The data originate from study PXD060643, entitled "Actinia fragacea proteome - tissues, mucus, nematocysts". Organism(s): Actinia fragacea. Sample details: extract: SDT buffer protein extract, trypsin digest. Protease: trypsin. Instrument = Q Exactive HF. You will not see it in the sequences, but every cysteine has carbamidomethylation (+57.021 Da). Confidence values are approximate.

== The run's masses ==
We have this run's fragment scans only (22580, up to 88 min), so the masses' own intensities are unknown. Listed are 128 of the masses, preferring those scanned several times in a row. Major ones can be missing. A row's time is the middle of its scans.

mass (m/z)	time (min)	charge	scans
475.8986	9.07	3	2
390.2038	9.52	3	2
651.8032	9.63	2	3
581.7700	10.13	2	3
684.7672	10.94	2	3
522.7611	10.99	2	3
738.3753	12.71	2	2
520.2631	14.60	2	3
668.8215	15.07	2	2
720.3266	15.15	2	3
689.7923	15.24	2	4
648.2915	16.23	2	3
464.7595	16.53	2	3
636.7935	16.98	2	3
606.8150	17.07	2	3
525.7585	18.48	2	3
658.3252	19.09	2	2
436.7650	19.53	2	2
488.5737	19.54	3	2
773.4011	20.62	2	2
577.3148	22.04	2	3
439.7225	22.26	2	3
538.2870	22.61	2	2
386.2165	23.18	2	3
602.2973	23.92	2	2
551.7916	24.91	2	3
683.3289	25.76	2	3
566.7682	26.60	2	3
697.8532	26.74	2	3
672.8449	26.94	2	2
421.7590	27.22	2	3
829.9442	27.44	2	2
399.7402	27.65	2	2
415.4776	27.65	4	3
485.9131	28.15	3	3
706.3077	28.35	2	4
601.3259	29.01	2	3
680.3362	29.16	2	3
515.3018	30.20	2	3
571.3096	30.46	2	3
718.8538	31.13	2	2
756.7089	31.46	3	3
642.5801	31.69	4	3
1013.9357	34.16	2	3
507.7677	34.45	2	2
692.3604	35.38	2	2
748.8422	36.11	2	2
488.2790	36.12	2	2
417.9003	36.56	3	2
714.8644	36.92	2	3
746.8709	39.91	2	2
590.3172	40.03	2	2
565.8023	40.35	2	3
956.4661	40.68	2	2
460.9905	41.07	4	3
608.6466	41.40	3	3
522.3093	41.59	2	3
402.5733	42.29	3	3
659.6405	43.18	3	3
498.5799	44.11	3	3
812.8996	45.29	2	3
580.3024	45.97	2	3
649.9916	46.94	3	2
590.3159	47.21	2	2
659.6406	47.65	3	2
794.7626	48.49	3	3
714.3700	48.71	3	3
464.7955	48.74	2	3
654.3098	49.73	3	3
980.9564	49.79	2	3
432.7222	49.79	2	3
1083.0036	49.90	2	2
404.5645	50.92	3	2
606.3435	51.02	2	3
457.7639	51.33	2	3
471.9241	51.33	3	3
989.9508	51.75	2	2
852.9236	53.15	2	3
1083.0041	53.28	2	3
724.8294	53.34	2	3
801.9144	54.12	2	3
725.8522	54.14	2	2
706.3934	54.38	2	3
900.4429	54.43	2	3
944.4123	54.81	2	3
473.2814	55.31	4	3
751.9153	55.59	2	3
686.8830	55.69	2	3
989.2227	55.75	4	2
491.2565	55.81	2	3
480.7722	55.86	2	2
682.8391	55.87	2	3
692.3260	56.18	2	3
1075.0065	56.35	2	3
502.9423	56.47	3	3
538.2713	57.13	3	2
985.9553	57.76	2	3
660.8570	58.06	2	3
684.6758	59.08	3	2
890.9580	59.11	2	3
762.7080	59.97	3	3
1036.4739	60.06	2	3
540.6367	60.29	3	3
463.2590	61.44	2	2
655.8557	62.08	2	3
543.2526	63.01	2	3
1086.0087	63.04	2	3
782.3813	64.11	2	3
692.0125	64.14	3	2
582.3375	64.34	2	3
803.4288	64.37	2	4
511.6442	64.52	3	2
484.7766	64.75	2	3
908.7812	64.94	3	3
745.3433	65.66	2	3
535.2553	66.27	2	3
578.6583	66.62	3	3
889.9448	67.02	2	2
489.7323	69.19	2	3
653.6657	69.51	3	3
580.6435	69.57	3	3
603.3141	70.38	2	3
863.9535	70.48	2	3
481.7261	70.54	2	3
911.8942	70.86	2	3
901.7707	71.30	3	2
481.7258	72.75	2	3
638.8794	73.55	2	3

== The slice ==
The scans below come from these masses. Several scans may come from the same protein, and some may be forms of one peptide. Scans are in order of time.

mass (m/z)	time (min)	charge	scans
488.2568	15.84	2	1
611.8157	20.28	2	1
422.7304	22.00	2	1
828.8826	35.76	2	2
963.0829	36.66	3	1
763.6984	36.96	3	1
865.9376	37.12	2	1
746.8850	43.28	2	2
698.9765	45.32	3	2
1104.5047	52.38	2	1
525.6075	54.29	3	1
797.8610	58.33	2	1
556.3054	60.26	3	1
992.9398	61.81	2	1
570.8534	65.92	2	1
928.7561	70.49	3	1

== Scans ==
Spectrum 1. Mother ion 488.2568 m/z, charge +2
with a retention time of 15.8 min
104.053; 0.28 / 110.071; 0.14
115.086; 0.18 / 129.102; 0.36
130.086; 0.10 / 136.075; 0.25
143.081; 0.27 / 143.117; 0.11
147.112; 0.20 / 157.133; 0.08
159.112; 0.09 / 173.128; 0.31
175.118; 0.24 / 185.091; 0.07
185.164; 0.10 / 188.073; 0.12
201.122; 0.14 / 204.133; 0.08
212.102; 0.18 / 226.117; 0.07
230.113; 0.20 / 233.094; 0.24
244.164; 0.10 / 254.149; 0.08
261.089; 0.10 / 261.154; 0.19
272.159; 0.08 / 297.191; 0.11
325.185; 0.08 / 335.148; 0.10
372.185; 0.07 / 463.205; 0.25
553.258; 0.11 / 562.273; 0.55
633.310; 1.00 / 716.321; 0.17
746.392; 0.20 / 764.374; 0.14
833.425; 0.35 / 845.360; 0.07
Leading candidate: AASLAVQCR - 0.99
Protein: CSC1-like protein ERD4 (LOC116293718, A0A6P8HWT3, Actinia tenebrosa)
Ions assigned:
115.086  a2
143.081  b2
173.128  internal SL-CO
175.118  y1
201.122  internal SL
212.102  b3-H2O
230.113  b3
254.149  internal ASL-H2O
272.159  internal ASL
325.185  b4-H2O
335.148  y2
463.205  y3
562.273  y4
633.310  y5
746.392  y6
833.425  y7

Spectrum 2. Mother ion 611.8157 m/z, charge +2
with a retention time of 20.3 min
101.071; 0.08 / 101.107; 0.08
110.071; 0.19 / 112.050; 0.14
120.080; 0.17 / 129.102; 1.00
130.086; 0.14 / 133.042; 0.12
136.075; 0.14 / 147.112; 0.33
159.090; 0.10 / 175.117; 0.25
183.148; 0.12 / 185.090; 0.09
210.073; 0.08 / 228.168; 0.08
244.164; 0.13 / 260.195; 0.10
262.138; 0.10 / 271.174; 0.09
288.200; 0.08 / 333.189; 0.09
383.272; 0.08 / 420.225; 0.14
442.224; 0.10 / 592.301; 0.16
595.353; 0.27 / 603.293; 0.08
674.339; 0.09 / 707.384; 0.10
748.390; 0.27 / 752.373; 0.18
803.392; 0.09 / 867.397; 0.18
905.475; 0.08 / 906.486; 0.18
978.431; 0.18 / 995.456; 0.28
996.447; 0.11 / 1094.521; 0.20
Leading candidate: KVQDANFCIK - 0.99
Protein: Failed axon connections homolog (LOC116292858, A0A6P8HM51, Actinia tenebrosa)
Ions assigned:
101.071  Imm-Q
101.107  a1
120.080  Imm-F
129.102  y1-H2O
130.086  y1-NH3
133.042  Imm-C(cam)
147.112  y1
228.168  b2
260.195  y2
420.225  y3
603.293  p-NH3++
752.373  y6
803.392  b7
867.397  y7
978.431  y8-NH3
995.456  y8
1094.521  y9

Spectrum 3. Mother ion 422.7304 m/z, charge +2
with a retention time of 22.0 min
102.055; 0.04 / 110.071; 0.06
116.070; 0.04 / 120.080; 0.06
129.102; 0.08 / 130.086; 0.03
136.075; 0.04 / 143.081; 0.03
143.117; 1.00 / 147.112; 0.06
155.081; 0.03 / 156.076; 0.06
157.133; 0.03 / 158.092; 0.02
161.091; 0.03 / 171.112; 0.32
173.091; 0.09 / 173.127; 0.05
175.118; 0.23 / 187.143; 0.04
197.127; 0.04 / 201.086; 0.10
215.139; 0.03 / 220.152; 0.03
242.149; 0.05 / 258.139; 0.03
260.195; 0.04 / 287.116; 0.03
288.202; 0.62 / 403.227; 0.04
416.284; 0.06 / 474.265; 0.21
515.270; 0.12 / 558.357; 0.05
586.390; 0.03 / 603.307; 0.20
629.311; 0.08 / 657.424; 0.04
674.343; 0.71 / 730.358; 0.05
Leading candidate: GIAEADLR - 0.99
Protein: Failed axon connections homolog (LOC116292858, A0A6P8HM51, Actinia tenebrosa)
Ions assigned:
102.055  Imm-E
143.117  a2
158.092  y1-NH3
171.112  b2
173.091  internal AE-CO
175.118  y1
201.086  internal AE
242.149  b3
288.202  y2
403.227  y3
474.265  y4
603.307  y5
674.343  y6

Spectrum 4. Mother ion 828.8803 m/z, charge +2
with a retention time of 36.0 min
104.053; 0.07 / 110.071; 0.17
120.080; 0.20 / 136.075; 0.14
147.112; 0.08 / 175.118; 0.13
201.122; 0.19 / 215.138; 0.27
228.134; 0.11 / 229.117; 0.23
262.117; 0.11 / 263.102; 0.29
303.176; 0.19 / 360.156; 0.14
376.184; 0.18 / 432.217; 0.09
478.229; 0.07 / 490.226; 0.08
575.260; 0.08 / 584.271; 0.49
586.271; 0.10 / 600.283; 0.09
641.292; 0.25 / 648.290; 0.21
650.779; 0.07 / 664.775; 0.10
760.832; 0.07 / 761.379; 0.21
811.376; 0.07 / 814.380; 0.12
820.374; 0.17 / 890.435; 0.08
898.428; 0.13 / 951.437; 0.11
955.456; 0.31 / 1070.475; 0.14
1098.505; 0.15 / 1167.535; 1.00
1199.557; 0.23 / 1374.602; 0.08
Leading candidate: FDLNPDGHLSEEQR - 0.99
Protein: Failed axon connections homolog (LOC116292858, A0A6P8HM51, Actinia tenebrosa)
Ions assigned:
110.071  Imm-H
120.080  Imm-F
175.118  y1
201.122  internal LS
228.134  internal LN
229.117  internal DL
263.102  b2
303.176  y2
376.184  b3
432.217  y3
478.229  y8++
490.226  b4
575.260  y10-H2O++
584.271  y10++
641.292  y11++
648.290  y5
761.379  y6
820.374  p-NH3++
898.428  y7
955.456  y8
1070.475  y9
1167.535  y10

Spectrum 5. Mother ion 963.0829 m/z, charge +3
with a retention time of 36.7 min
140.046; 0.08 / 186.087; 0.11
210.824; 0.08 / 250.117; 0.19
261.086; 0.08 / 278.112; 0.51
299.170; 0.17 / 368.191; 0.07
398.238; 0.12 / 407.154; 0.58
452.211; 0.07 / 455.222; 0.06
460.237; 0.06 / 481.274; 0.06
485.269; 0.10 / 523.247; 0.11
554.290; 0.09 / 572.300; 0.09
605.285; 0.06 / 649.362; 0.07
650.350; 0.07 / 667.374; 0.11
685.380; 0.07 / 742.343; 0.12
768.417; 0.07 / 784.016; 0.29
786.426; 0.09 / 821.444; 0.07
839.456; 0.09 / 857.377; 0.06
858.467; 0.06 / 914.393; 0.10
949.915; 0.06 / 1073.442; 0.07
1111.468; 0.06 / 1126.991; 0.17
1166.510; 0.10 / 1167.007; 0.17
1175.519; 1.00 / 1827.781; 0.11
Leading candidate: NYEMPPEQAPTNEALESEDHGNEGTK - 0.90
Protein: CSC1-like protein ERD4 (LOC116293718, A0A6P8HWT3, Actinia tenebrosa)
Ions assigned:
250.117  a2
261.086  b2-NH3
278.112  b2
407.154  b3
452.211  internal PPEQ
523.247  internal PPEQA
605.285  y6
742.343  y7
857.377  y8
914.393  y17++
949.915  y18++
1073.442  y10
1126.991  y21++
1166.510  y22-H2O++
1167.007  y22-NH3++
1175.519  y22++
1827.781  y17

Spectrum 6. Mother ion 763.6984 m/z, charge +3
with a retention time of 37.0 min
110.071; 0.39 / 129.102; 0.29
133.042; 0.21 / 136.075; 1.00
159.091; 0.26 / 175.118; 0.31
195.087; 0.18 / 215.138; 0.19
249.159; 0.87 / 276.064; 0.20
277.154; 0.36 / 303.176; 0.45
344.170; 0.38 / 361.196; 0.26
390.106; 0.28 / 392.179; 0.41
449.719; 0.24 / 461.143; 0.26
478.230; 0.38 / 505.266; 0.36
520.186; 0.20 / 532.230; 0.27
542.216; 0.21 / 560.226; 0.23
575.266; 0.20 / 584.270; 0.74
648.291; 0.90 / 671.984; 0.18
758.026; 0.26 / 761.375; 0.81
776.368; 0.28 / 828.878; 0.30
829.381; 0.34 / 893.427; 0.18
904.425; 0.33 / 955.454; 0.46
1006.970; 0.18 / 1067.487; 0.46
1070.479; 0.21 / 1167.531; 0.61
Compared with scan 4, the neutral mass is about 632.33 Da heavier. The peaks in common include that scan's y2, y5, y6, y8, y8++, y9, y10 and y10++.
Leading candidate: YLNNKFDLNPDGHLSEEQR - 0.99
Protein: Failed axon connections homolog (LOC116292858, A0A6P8HM51, Actinia tenebrosa)
Ions assigned:
110.071  Imm-H
136.075  Imm-Y
175.118  y1
195.087  internal GH
249.159  a2
277.154  b2
303.176  y2
449.719  y7++
478.230  y8++
575.266  y10-H2O++
584.270  y10++
648.291  y5
758.026  p-NH3+++
761.375  y6
828.878  y14++
829.381  y14++ isotope
955.454  y8
1006.970  y17++
1070.479  y9
1167.531  y10

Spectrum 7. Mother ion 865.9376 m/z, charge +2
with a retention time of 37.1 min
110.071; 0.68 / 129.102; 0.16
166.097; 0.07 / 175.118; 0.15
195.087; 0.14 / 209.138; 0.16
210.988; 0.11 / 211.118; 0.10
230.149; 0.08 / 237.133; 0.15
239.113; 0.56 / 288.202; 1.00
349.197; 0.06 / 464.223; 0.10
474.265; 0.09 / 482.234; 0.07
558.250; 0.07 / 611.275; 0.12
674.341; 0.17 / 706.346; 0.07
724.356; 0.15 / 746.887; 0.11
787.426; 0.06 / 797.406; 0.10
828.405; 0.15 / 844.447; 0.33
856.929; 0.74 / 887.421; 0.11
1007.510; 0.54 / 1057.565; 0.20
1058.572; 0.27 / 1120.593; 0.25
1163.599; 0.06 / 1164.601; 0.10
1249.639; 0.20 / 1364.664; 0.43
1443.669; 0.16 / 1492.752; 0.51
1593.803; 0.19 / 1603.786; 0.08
Against scan 3, the neutral mass is about 886.41 Da heavier. The peaks in common include scan 3's y1, y2, y4 and y6.
Leading candidate: HTKDEIYGIAEADLR - 0.99
Protein: Failed axon connections homolog (LOC116292858, A0A6P8HM51, Actinia tenebrosa)
Ions assigned:
110.071  Imm-H
175.118  y1
211.118  a2
230.149  internal TK
239.113  b2
288.202  y2
349.197  b3-H2O
464.223  b4-H2O
474.265  y4
482.234  b4
611.275  b5
674.341  y6
706.346  b6-H2O
724.356  b6
746.887  y13++
787.426  y7
797.406  y14++
844.447  y8
856.929  p-H2O++
887.421  b7
1007.510  y9
1120.593  y10
1249.639  y11
1364.664  y12
1443.669  b13
1492.752  y13
1593.803  y14

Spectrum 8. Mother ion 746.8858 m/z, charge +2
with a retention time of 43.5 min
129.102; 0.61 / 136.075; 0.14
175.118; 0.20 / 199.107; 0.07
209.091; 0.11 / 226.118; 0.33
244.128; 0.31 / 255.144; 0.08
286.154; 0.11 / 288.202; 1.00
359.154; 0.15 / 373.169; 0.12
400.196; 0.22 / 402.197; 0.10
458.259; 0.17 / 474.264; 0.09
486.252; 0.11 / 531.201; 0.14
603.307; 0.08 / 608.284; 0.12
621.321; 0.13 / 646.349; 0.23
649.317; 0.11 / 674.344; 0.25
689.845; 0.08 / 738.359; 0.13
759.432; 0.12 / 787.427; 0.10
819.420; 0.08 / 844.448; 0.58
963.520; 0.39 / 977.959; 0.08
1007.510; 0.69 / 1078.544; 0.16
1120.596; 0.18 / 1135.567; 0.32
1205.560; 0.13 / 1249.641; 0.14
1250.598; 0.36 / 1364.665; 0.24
Relative to scan 7, the neutral mass is about 238.10 Da lighter. Recurring here: that scan's y4, y6, y7, y8, y9, y10, y11 and y12. Moved by the same mass: scan 7's b4 to 244.128 (b2 here), b5 to 373.169 (b3 here), b6 to 486.252 (b4 here), b7 to 649.317 (b5 here), b13 to 1205.560 (b11 here).
Leading candidate: KDEIYGIAEADLR - 0.99
Protein: Failed axon connections homolog (LOC116292858, A0A6P8HM51, Actinia tenebrosa)
Ions assigned:
136.075  Imm-Y
175.118  y1
226.118  b2-H2O
244.128  b2
288.202  y2
373.169  b3
458.259  a4
474.264  y4
486.252  b4
603.307  y5
621.321  a5
649.317  b5
674.344  y6
787.427  y7
819.420  b7
844.448  y8
1007.510  y9
1120.596  y10
1205.560  b11
1249.641  y11
1364.665  y12

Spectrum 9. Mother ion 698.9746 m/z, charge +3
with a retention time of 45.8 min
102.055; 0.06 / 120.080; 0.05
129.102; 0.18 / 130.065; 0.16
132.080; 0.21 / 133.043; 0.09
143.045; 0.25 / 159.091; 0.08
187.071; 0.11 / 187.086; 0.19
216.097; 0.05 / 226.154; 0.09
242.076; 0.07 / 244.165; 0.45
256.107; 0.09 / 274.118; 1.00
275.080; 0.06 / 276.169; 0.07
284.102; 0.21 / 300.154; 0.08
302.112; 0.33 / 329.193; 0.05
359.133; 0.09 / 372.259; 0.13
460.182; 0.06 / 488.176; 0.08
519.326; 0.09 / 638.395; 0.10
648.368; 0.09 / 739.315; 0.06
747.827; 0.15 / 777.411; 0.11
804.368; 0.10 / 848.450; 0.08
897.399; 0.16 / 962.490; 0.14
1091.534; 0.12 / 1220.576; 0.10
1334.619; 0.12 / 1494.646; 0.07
Leading candidate: DWGEICNEENAEEFKPK - 0.99
Protein: Failed axon connections homolog (LOC116292858, A0A6P8HM51, Actinia tenebrosa)
Ions assigned:
102.055  Imm-E
120.080  Imm-F
129.102  y1-H2O
133.043  Imm-C(cam)
159.091  Imm-W
187.071  internal GE
226.154  y2-H2O
244.165  y2
274.118  a2
275.080  internal CN
276.169  internal FK
284.102  b2-H2O
300.154  internal GEI
302.112  b2
359.133  b3
372.259  y3
460.182  a4
488.176  b4
519.326  y4
648.368  y5
739.315  y12-NH3++
747.827  y12++
777.411  y6
804.368  y13++
848.450  y7
897.399  y15++
962.490  y8
1091.534  y9
1220.576  y10
1334.619  y11
1494.646  y12

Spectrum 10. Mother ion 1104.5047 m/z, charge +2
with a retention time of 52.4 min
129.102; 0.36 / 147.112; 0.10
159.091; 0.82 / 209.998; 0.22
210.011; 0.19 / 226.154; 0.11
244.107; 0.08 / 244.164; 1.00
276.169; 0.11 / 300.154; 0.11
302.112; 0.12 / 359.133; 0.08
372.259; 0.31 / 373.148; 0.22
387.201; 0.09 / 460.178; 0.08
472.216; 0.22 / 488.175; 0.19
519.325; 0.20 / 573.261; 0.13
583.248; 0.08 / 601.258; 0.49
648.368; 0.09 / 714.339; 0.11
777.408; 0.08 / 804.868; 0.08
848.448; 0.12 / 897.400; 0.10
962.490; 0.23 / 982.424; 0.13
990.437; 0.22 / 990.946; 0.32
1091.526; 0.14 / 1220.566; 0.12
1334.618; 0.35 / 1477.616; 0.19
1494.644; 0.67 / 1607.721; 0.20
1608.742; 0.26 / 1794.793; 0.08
Against scan 9, this peptide measures about 113.09 Da heavier. The peaks in common include scan 9's y6, y7, y8, y9, y10, y11, y12 and y15++. Moved by the same mass: that scan's b3 to 472.216 (b4 here), b4 to 601.258 (b5 here).
Leading candidate: LDWGEICNEENAEEFKPK - 0.99
Protein: Failed axon connections homolog (LOC116292858, A0A6P8HM51, Actinia tenebrosa)
Ions assigned:
129.102  y1-H2O
147.112  y1
159.091  Imm-W
226.154  y2-H2O
244.107  internal WG
244.164  y2
276.169  internal FK
300.154  internal GEI
302.112  internal DW
359.133  internal DWG
372.259  y3
373.148  internal WGE
387.201  a3
472.216  b4
488.175  internal DWGE
519.325  y4
573.261  a5
583.248  b5-H2O
601.258  b5
648.368  y5
714.339  b6
777.408  y6
848.448  y7
897.400  y15++
962.490  y8
990.437  y16++
990.946  y16++ isotope
1091.526  y9
1220.566  y10
1334.618  y11
1477.616  y12-NH3
1494.644  y12
1607.721  y13

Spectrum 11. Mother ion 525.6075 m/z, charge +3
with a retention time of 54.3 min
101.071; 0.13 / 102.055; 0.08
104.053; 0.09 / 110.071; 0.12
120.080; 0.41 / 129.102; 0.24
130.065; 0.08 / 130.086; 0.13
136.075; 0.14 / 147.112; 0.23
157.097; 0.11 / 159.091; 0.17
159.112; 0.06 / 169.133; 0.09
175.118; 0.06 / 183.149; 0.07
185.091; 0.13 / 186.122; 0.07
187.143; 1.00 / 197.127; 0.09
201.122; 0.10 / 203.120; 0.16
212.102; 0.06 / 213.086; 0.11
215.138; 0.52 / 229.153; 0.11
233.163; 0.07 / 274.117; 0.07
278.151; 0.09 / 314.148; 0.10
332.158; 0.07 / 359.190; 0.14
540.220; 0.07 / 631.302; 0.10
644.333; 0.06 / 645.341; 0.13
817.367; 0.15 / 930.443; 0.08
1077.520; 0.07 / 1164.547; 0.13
Leading candidate: TIVPSFICEHIMK - 0.99
Protein: Syntenin-1-like (LOC116303745, A0A6P8IQJ3, Actinia tenebrosa)
Ions assigned:
102.055  Imm-E
104.053  Imm-M
110.071  Imm-H
120.080  Imm-F
129.102  y1-H2O
130.086  y1-NH3
147.112  y1
157.097  internal PS-CO
185.091  internal PS
187.143  a2
197.127  b2-H2O
215.138  b2
278.151  y2
314.148  internal PSF-H2O
332.158  internal PSF
540.220  internal ICEH
631.302  y10++
817.367  y6
930.443  y7
1077.520  y8
1164.547  y9

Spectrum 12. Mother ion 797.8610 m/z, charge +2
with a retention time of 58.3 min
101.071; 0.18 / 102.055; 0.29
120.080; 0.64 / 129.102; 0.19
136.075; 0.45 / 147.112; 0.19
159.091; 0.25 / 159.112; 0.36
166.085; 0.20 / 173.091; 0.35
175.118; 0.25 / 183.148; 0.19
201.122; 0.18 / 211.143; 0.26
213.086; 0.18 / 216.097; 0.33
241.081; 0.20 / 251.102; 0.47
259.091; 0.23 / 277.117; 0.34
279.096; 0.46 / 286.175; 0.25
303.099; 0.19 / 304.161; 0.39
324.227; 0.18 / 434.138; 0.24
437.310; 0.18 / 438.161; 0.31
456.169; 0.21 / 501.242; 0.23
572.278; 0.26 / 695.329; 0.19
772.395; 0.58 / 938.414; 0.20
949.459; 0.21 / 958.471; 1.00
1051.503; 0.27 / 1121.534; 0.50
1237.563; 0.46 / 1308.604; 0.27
Leading candidate: EENTYWSLAYYR - 0.99
Protein: Failed axon connections homolog (LOC116292858, A0A6P8HM51, Actinia tenebrosa)
Ions assigned:
102.055  a1
136.075  Imm-Y
159.091  Imm-W
175.118  y1
241.081  b2-H2O
259.091  b2
456.169  b4-H2O
501.242  y3
572.278  y4
772.395  y6
958.471  y7
1121.534  y8

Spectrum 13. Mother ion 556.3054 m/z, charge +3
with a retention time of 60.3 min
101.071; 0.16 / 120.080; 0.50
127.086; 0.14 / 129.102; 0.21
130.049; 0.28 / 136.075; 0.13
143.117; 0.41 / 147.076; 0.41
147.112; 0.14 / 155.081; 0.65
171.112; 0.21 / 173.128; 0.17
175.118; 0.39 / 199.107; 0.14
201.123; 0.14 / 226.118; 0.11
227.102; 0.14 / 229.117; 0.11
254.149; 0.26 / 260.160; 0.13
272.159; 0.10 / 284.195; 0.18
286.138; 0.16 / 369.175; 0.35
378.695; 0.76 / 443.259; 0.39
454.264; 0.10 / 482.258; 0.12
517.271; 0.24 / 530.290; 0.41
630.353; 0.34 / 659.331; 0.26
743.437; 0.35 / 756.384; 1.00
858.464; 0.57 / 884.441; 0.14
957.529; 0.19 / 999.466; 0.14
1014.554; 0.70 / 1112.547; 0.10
Leading candidate: GLLASIIDGAPESPQAK - 0.99
Protein: Failed axon connections homolog (LOC116292858, A0A6P8HM51, Actinia tenebrosa)
Ions assigned:
101.071  Imm-Q
129.102  y1-H2O
143.117  a2
147.112  y1
171.112  b2
201.123  y2-NH3
226.118  internal GAP
254.149  internal LAS-H2O
272.159  internal LAS
284.195  b3
286.138  internal IDG
378.695  y7++
443.259  y4
530.290  y5
659.331  y6
756.384  y7
884.441  y9
999.466  y10
1112.547  y11

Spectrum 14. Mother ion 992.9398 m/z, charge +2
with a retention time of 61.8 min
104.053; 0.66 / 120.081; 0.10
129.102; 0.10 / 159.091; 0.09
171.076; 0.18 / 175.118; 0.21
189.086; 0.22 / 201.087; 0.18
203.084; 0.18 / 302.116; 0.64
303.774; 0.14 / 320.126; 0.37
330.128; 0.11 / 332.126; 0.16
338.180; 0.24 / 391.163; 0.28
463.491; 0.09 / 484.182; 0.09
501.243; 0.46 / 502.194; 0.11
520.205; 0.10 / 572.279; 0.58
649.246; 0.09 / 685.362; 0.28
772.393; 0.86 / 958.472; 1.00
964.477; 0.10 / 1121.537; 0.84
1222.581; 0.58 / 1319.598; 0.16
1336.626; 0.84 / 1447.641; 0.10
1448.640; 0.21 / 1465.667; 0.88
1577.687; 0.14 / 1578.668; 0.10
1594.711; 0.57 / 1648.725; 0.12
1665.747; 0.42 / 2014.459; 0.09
Compared with scan 12, the neutral mass is about 390.16 Da heavier. Shared peaks include that scan's y1, y3, y4, y6, y7 and y8. Shifted by that mass: scan 12's b2 to 649.246 (b6 here).
Leading candidate: STMAEENTYWSLAYYR - 0.99
Protein: Failed axon connections homolog (LOC116292858, A0A6P8HM51, Actinia tenebrosa)
Ions assigned:
104.053  Imm-M
159.091  Imm-W
171.076  b2-H2O
175.118  y1
189.086  b2
201.087  internal AE
203.084  internal MA
302.116  b3-H2O
320.126  b3
330.128  internal AEE
332.126  internal MAE
338.180  y2
391.163  b4
501.243  y3
502.194  b5-H2O
520.205  b5
572.279  y4
649.246  b6
685.362  y5
772.393  y6
958.472  y7
1121.537  y8
1222.581  y9
1319.598  y10-NH3
1336.626  y10
1448.640  y11-NH3
1465.667  y11
1577.687  y12-NH3
1594.711  y12
1648.725  y13-NH3
1665.747  y13

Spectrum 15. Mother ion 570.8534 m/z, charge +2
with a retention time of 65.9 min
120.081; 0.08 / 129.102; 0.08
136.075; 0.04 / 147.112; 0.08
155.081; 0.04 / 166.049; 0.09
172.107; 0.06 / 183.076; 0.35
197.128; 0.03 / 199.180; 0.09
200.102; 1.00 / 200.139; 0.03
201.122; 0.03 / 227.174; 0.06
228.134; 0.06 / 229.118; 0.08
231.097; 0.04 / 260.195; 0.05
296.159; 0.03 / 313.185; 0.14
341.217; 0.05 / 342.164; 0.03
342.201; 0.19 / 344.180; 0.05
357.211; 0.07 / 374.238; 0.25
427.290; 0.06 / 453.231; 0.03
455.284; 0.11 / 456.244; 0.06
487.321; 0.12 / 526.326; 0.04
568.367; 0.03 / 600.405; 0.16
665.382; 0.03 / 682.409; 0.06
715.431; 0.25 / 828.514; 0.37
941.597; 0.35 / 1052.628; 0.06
Leading candidate: QAIVENILKI - 0.60; or none of these - 0.40
Protein: Telomerase protein component 1-like (LOC116303939, A0A6P8IR59, Actinia tenebrosa), if the peptide is right
Ions assigned:
172.107  a2
183.076  b2-NH3
199.180  internal IL-CO
200.102  b2
200.139  internal NI-CO
201.122  internal VE-CO
227.174  internal IL
228.134  internal NI
229.118  internal VE
260.195  y2
296.159  b3-NH3
313.185  b3
341.217  internal NIL
342.201  internal IVE
456.244  internal IVEN
600.405  y5
828.514  y7
941.597  y8

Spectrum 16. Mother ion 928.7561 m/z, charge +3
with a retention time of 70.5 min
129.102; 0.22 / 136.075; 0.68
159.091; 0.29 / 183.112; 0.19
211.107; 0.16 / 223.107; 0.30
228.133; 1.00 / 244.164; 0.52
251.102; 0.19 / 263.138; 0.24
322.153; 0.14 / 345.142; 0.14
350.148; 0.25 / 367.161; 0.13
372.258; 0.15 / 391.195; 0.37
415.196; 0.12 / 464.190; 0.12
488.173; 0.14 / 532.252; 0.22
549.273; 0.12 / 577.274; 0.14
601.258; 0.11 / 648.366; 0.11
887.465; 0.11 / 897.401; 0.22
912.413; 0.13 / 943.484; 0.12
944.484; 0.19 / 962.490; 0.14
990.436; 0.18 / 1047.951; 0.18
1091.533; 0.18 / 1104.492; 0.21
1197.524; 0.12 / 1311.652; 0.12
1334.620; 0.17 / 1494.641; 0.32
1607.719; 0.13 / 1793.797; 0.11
Relative to scan 10, the neutral mass is about 576.25 Da heavier. The peaks in common include that scan's y5, y8, y9, y11, y12, y13, y15++ and y16++.
Leading candidate: LNYWLDWGEICNEENAEEFKPK - 0.99
Protein: Failed axon connections homolog (LOC116292858, A0A6P8HM51, Actinia tenebrosa)
Ions assigned:
129.102  y1-H2O
136.075  Imm-Y
159.091  Imm-W
211.107  b2-NH3
228.133  b2
244.164  y2
322.153  internal YW-CO
350.148  internal YW
372.258  y3
391.195  b3
415.196  internal WLD
464.190  internal NYW
488.173  internal DWGE
577.274  b4
648.366  y5
897.401  y15++
944.484  y8-H2O
962.490  y8
990.436  y16++
1047.951  y17++
1091.533  y9
1104.492  y18++
1197.524  y19++
1334.620  y11
1494.641  y12
1607.719  y13
1793.797  y15

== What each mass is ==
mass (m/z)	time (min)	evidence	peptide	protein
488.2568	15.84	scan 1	AASLAVQCR	CSC1-like protein ERD4 (A0A6P8HWT3)
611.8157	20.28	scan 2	KVQDANFCIK	Failed axon connections homolog (A0A6P8HM51)
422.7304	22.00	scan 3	GIAEADLR	Failed axon connections homolog (A0A6P8HM51)
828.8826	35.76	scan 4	FDLNPDGHLSEEQR	Failed axon connections homolog (A0A6P8HM51)
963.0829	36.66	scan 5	NYEMPPEQAPTNEALESEDHGNEGTK	CSC1-like protein ERD4 (A0A6P8HWT3)
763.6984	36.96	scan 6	YLNNKFDLNPDGHLSEEQR	Failed axon connections homolog (A0A6P8HM51)
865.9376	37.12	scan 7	HTKDEIYGIAEADLR	Failed axon connections homolog (A0A6P8HM51)
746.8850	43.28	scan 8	KDEIYGIAEADLR	Failed axon connections homolog (A0A6P8HM51)
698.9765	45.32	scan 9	DWGEICNEENAEEFKPK	Failed axon connections homolog (A0A6P8HM51)
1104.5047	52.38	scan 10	LDWGEICNEENAEEFKPK	Failed axon connections homolog (A0A6P8HM51)
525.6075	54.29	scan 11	TIVPSFICEHIMK	Syntenin-1-like (A0A6P8IQJ3)
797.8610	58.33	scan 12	EENTYWSLAYYR	Failed axon connections homolog (A0A6P8HM51)
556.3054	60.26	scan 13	GLLASIIDGAPESPQAK	Failed axon connections homolog (A0A6P8HM51)
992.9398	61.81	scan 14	STMAEENTYWSLAYYR	Failed axon connections homolog (A0A6P8HM51)
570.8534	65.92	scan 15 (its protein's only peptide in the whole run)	QAIVENILKI (uncertain)	Telomerase protein component 1-like (A0A6P8IR59), if the peptide is right (rests on one peptide)
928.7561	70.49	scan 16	LNYWLDWGEICNEENAEEFKPK	Failed axon connections homolog (A0A6P8HM51)

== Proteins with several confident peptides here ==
- Scans 1 and 5: 2 peptides of CSC1-like protein ERD4 (LOC116293718, A0A6P8HWT3, Actinia tenebrosa). These scans cover residues 311-319 and 686-711 of its 729 residues.
- Scans 2, 3, 4, 6, 7, 8, 9, 10, 12, 13, 14 and 16: 12 peptides of Failed axon connections homolog (LOC116292858, A0A6P8HM51, Actinia tenebrosa). These scans cover residues 122-150, 157-172, 215-229, 255-271 and 289-310 of its 402 residues.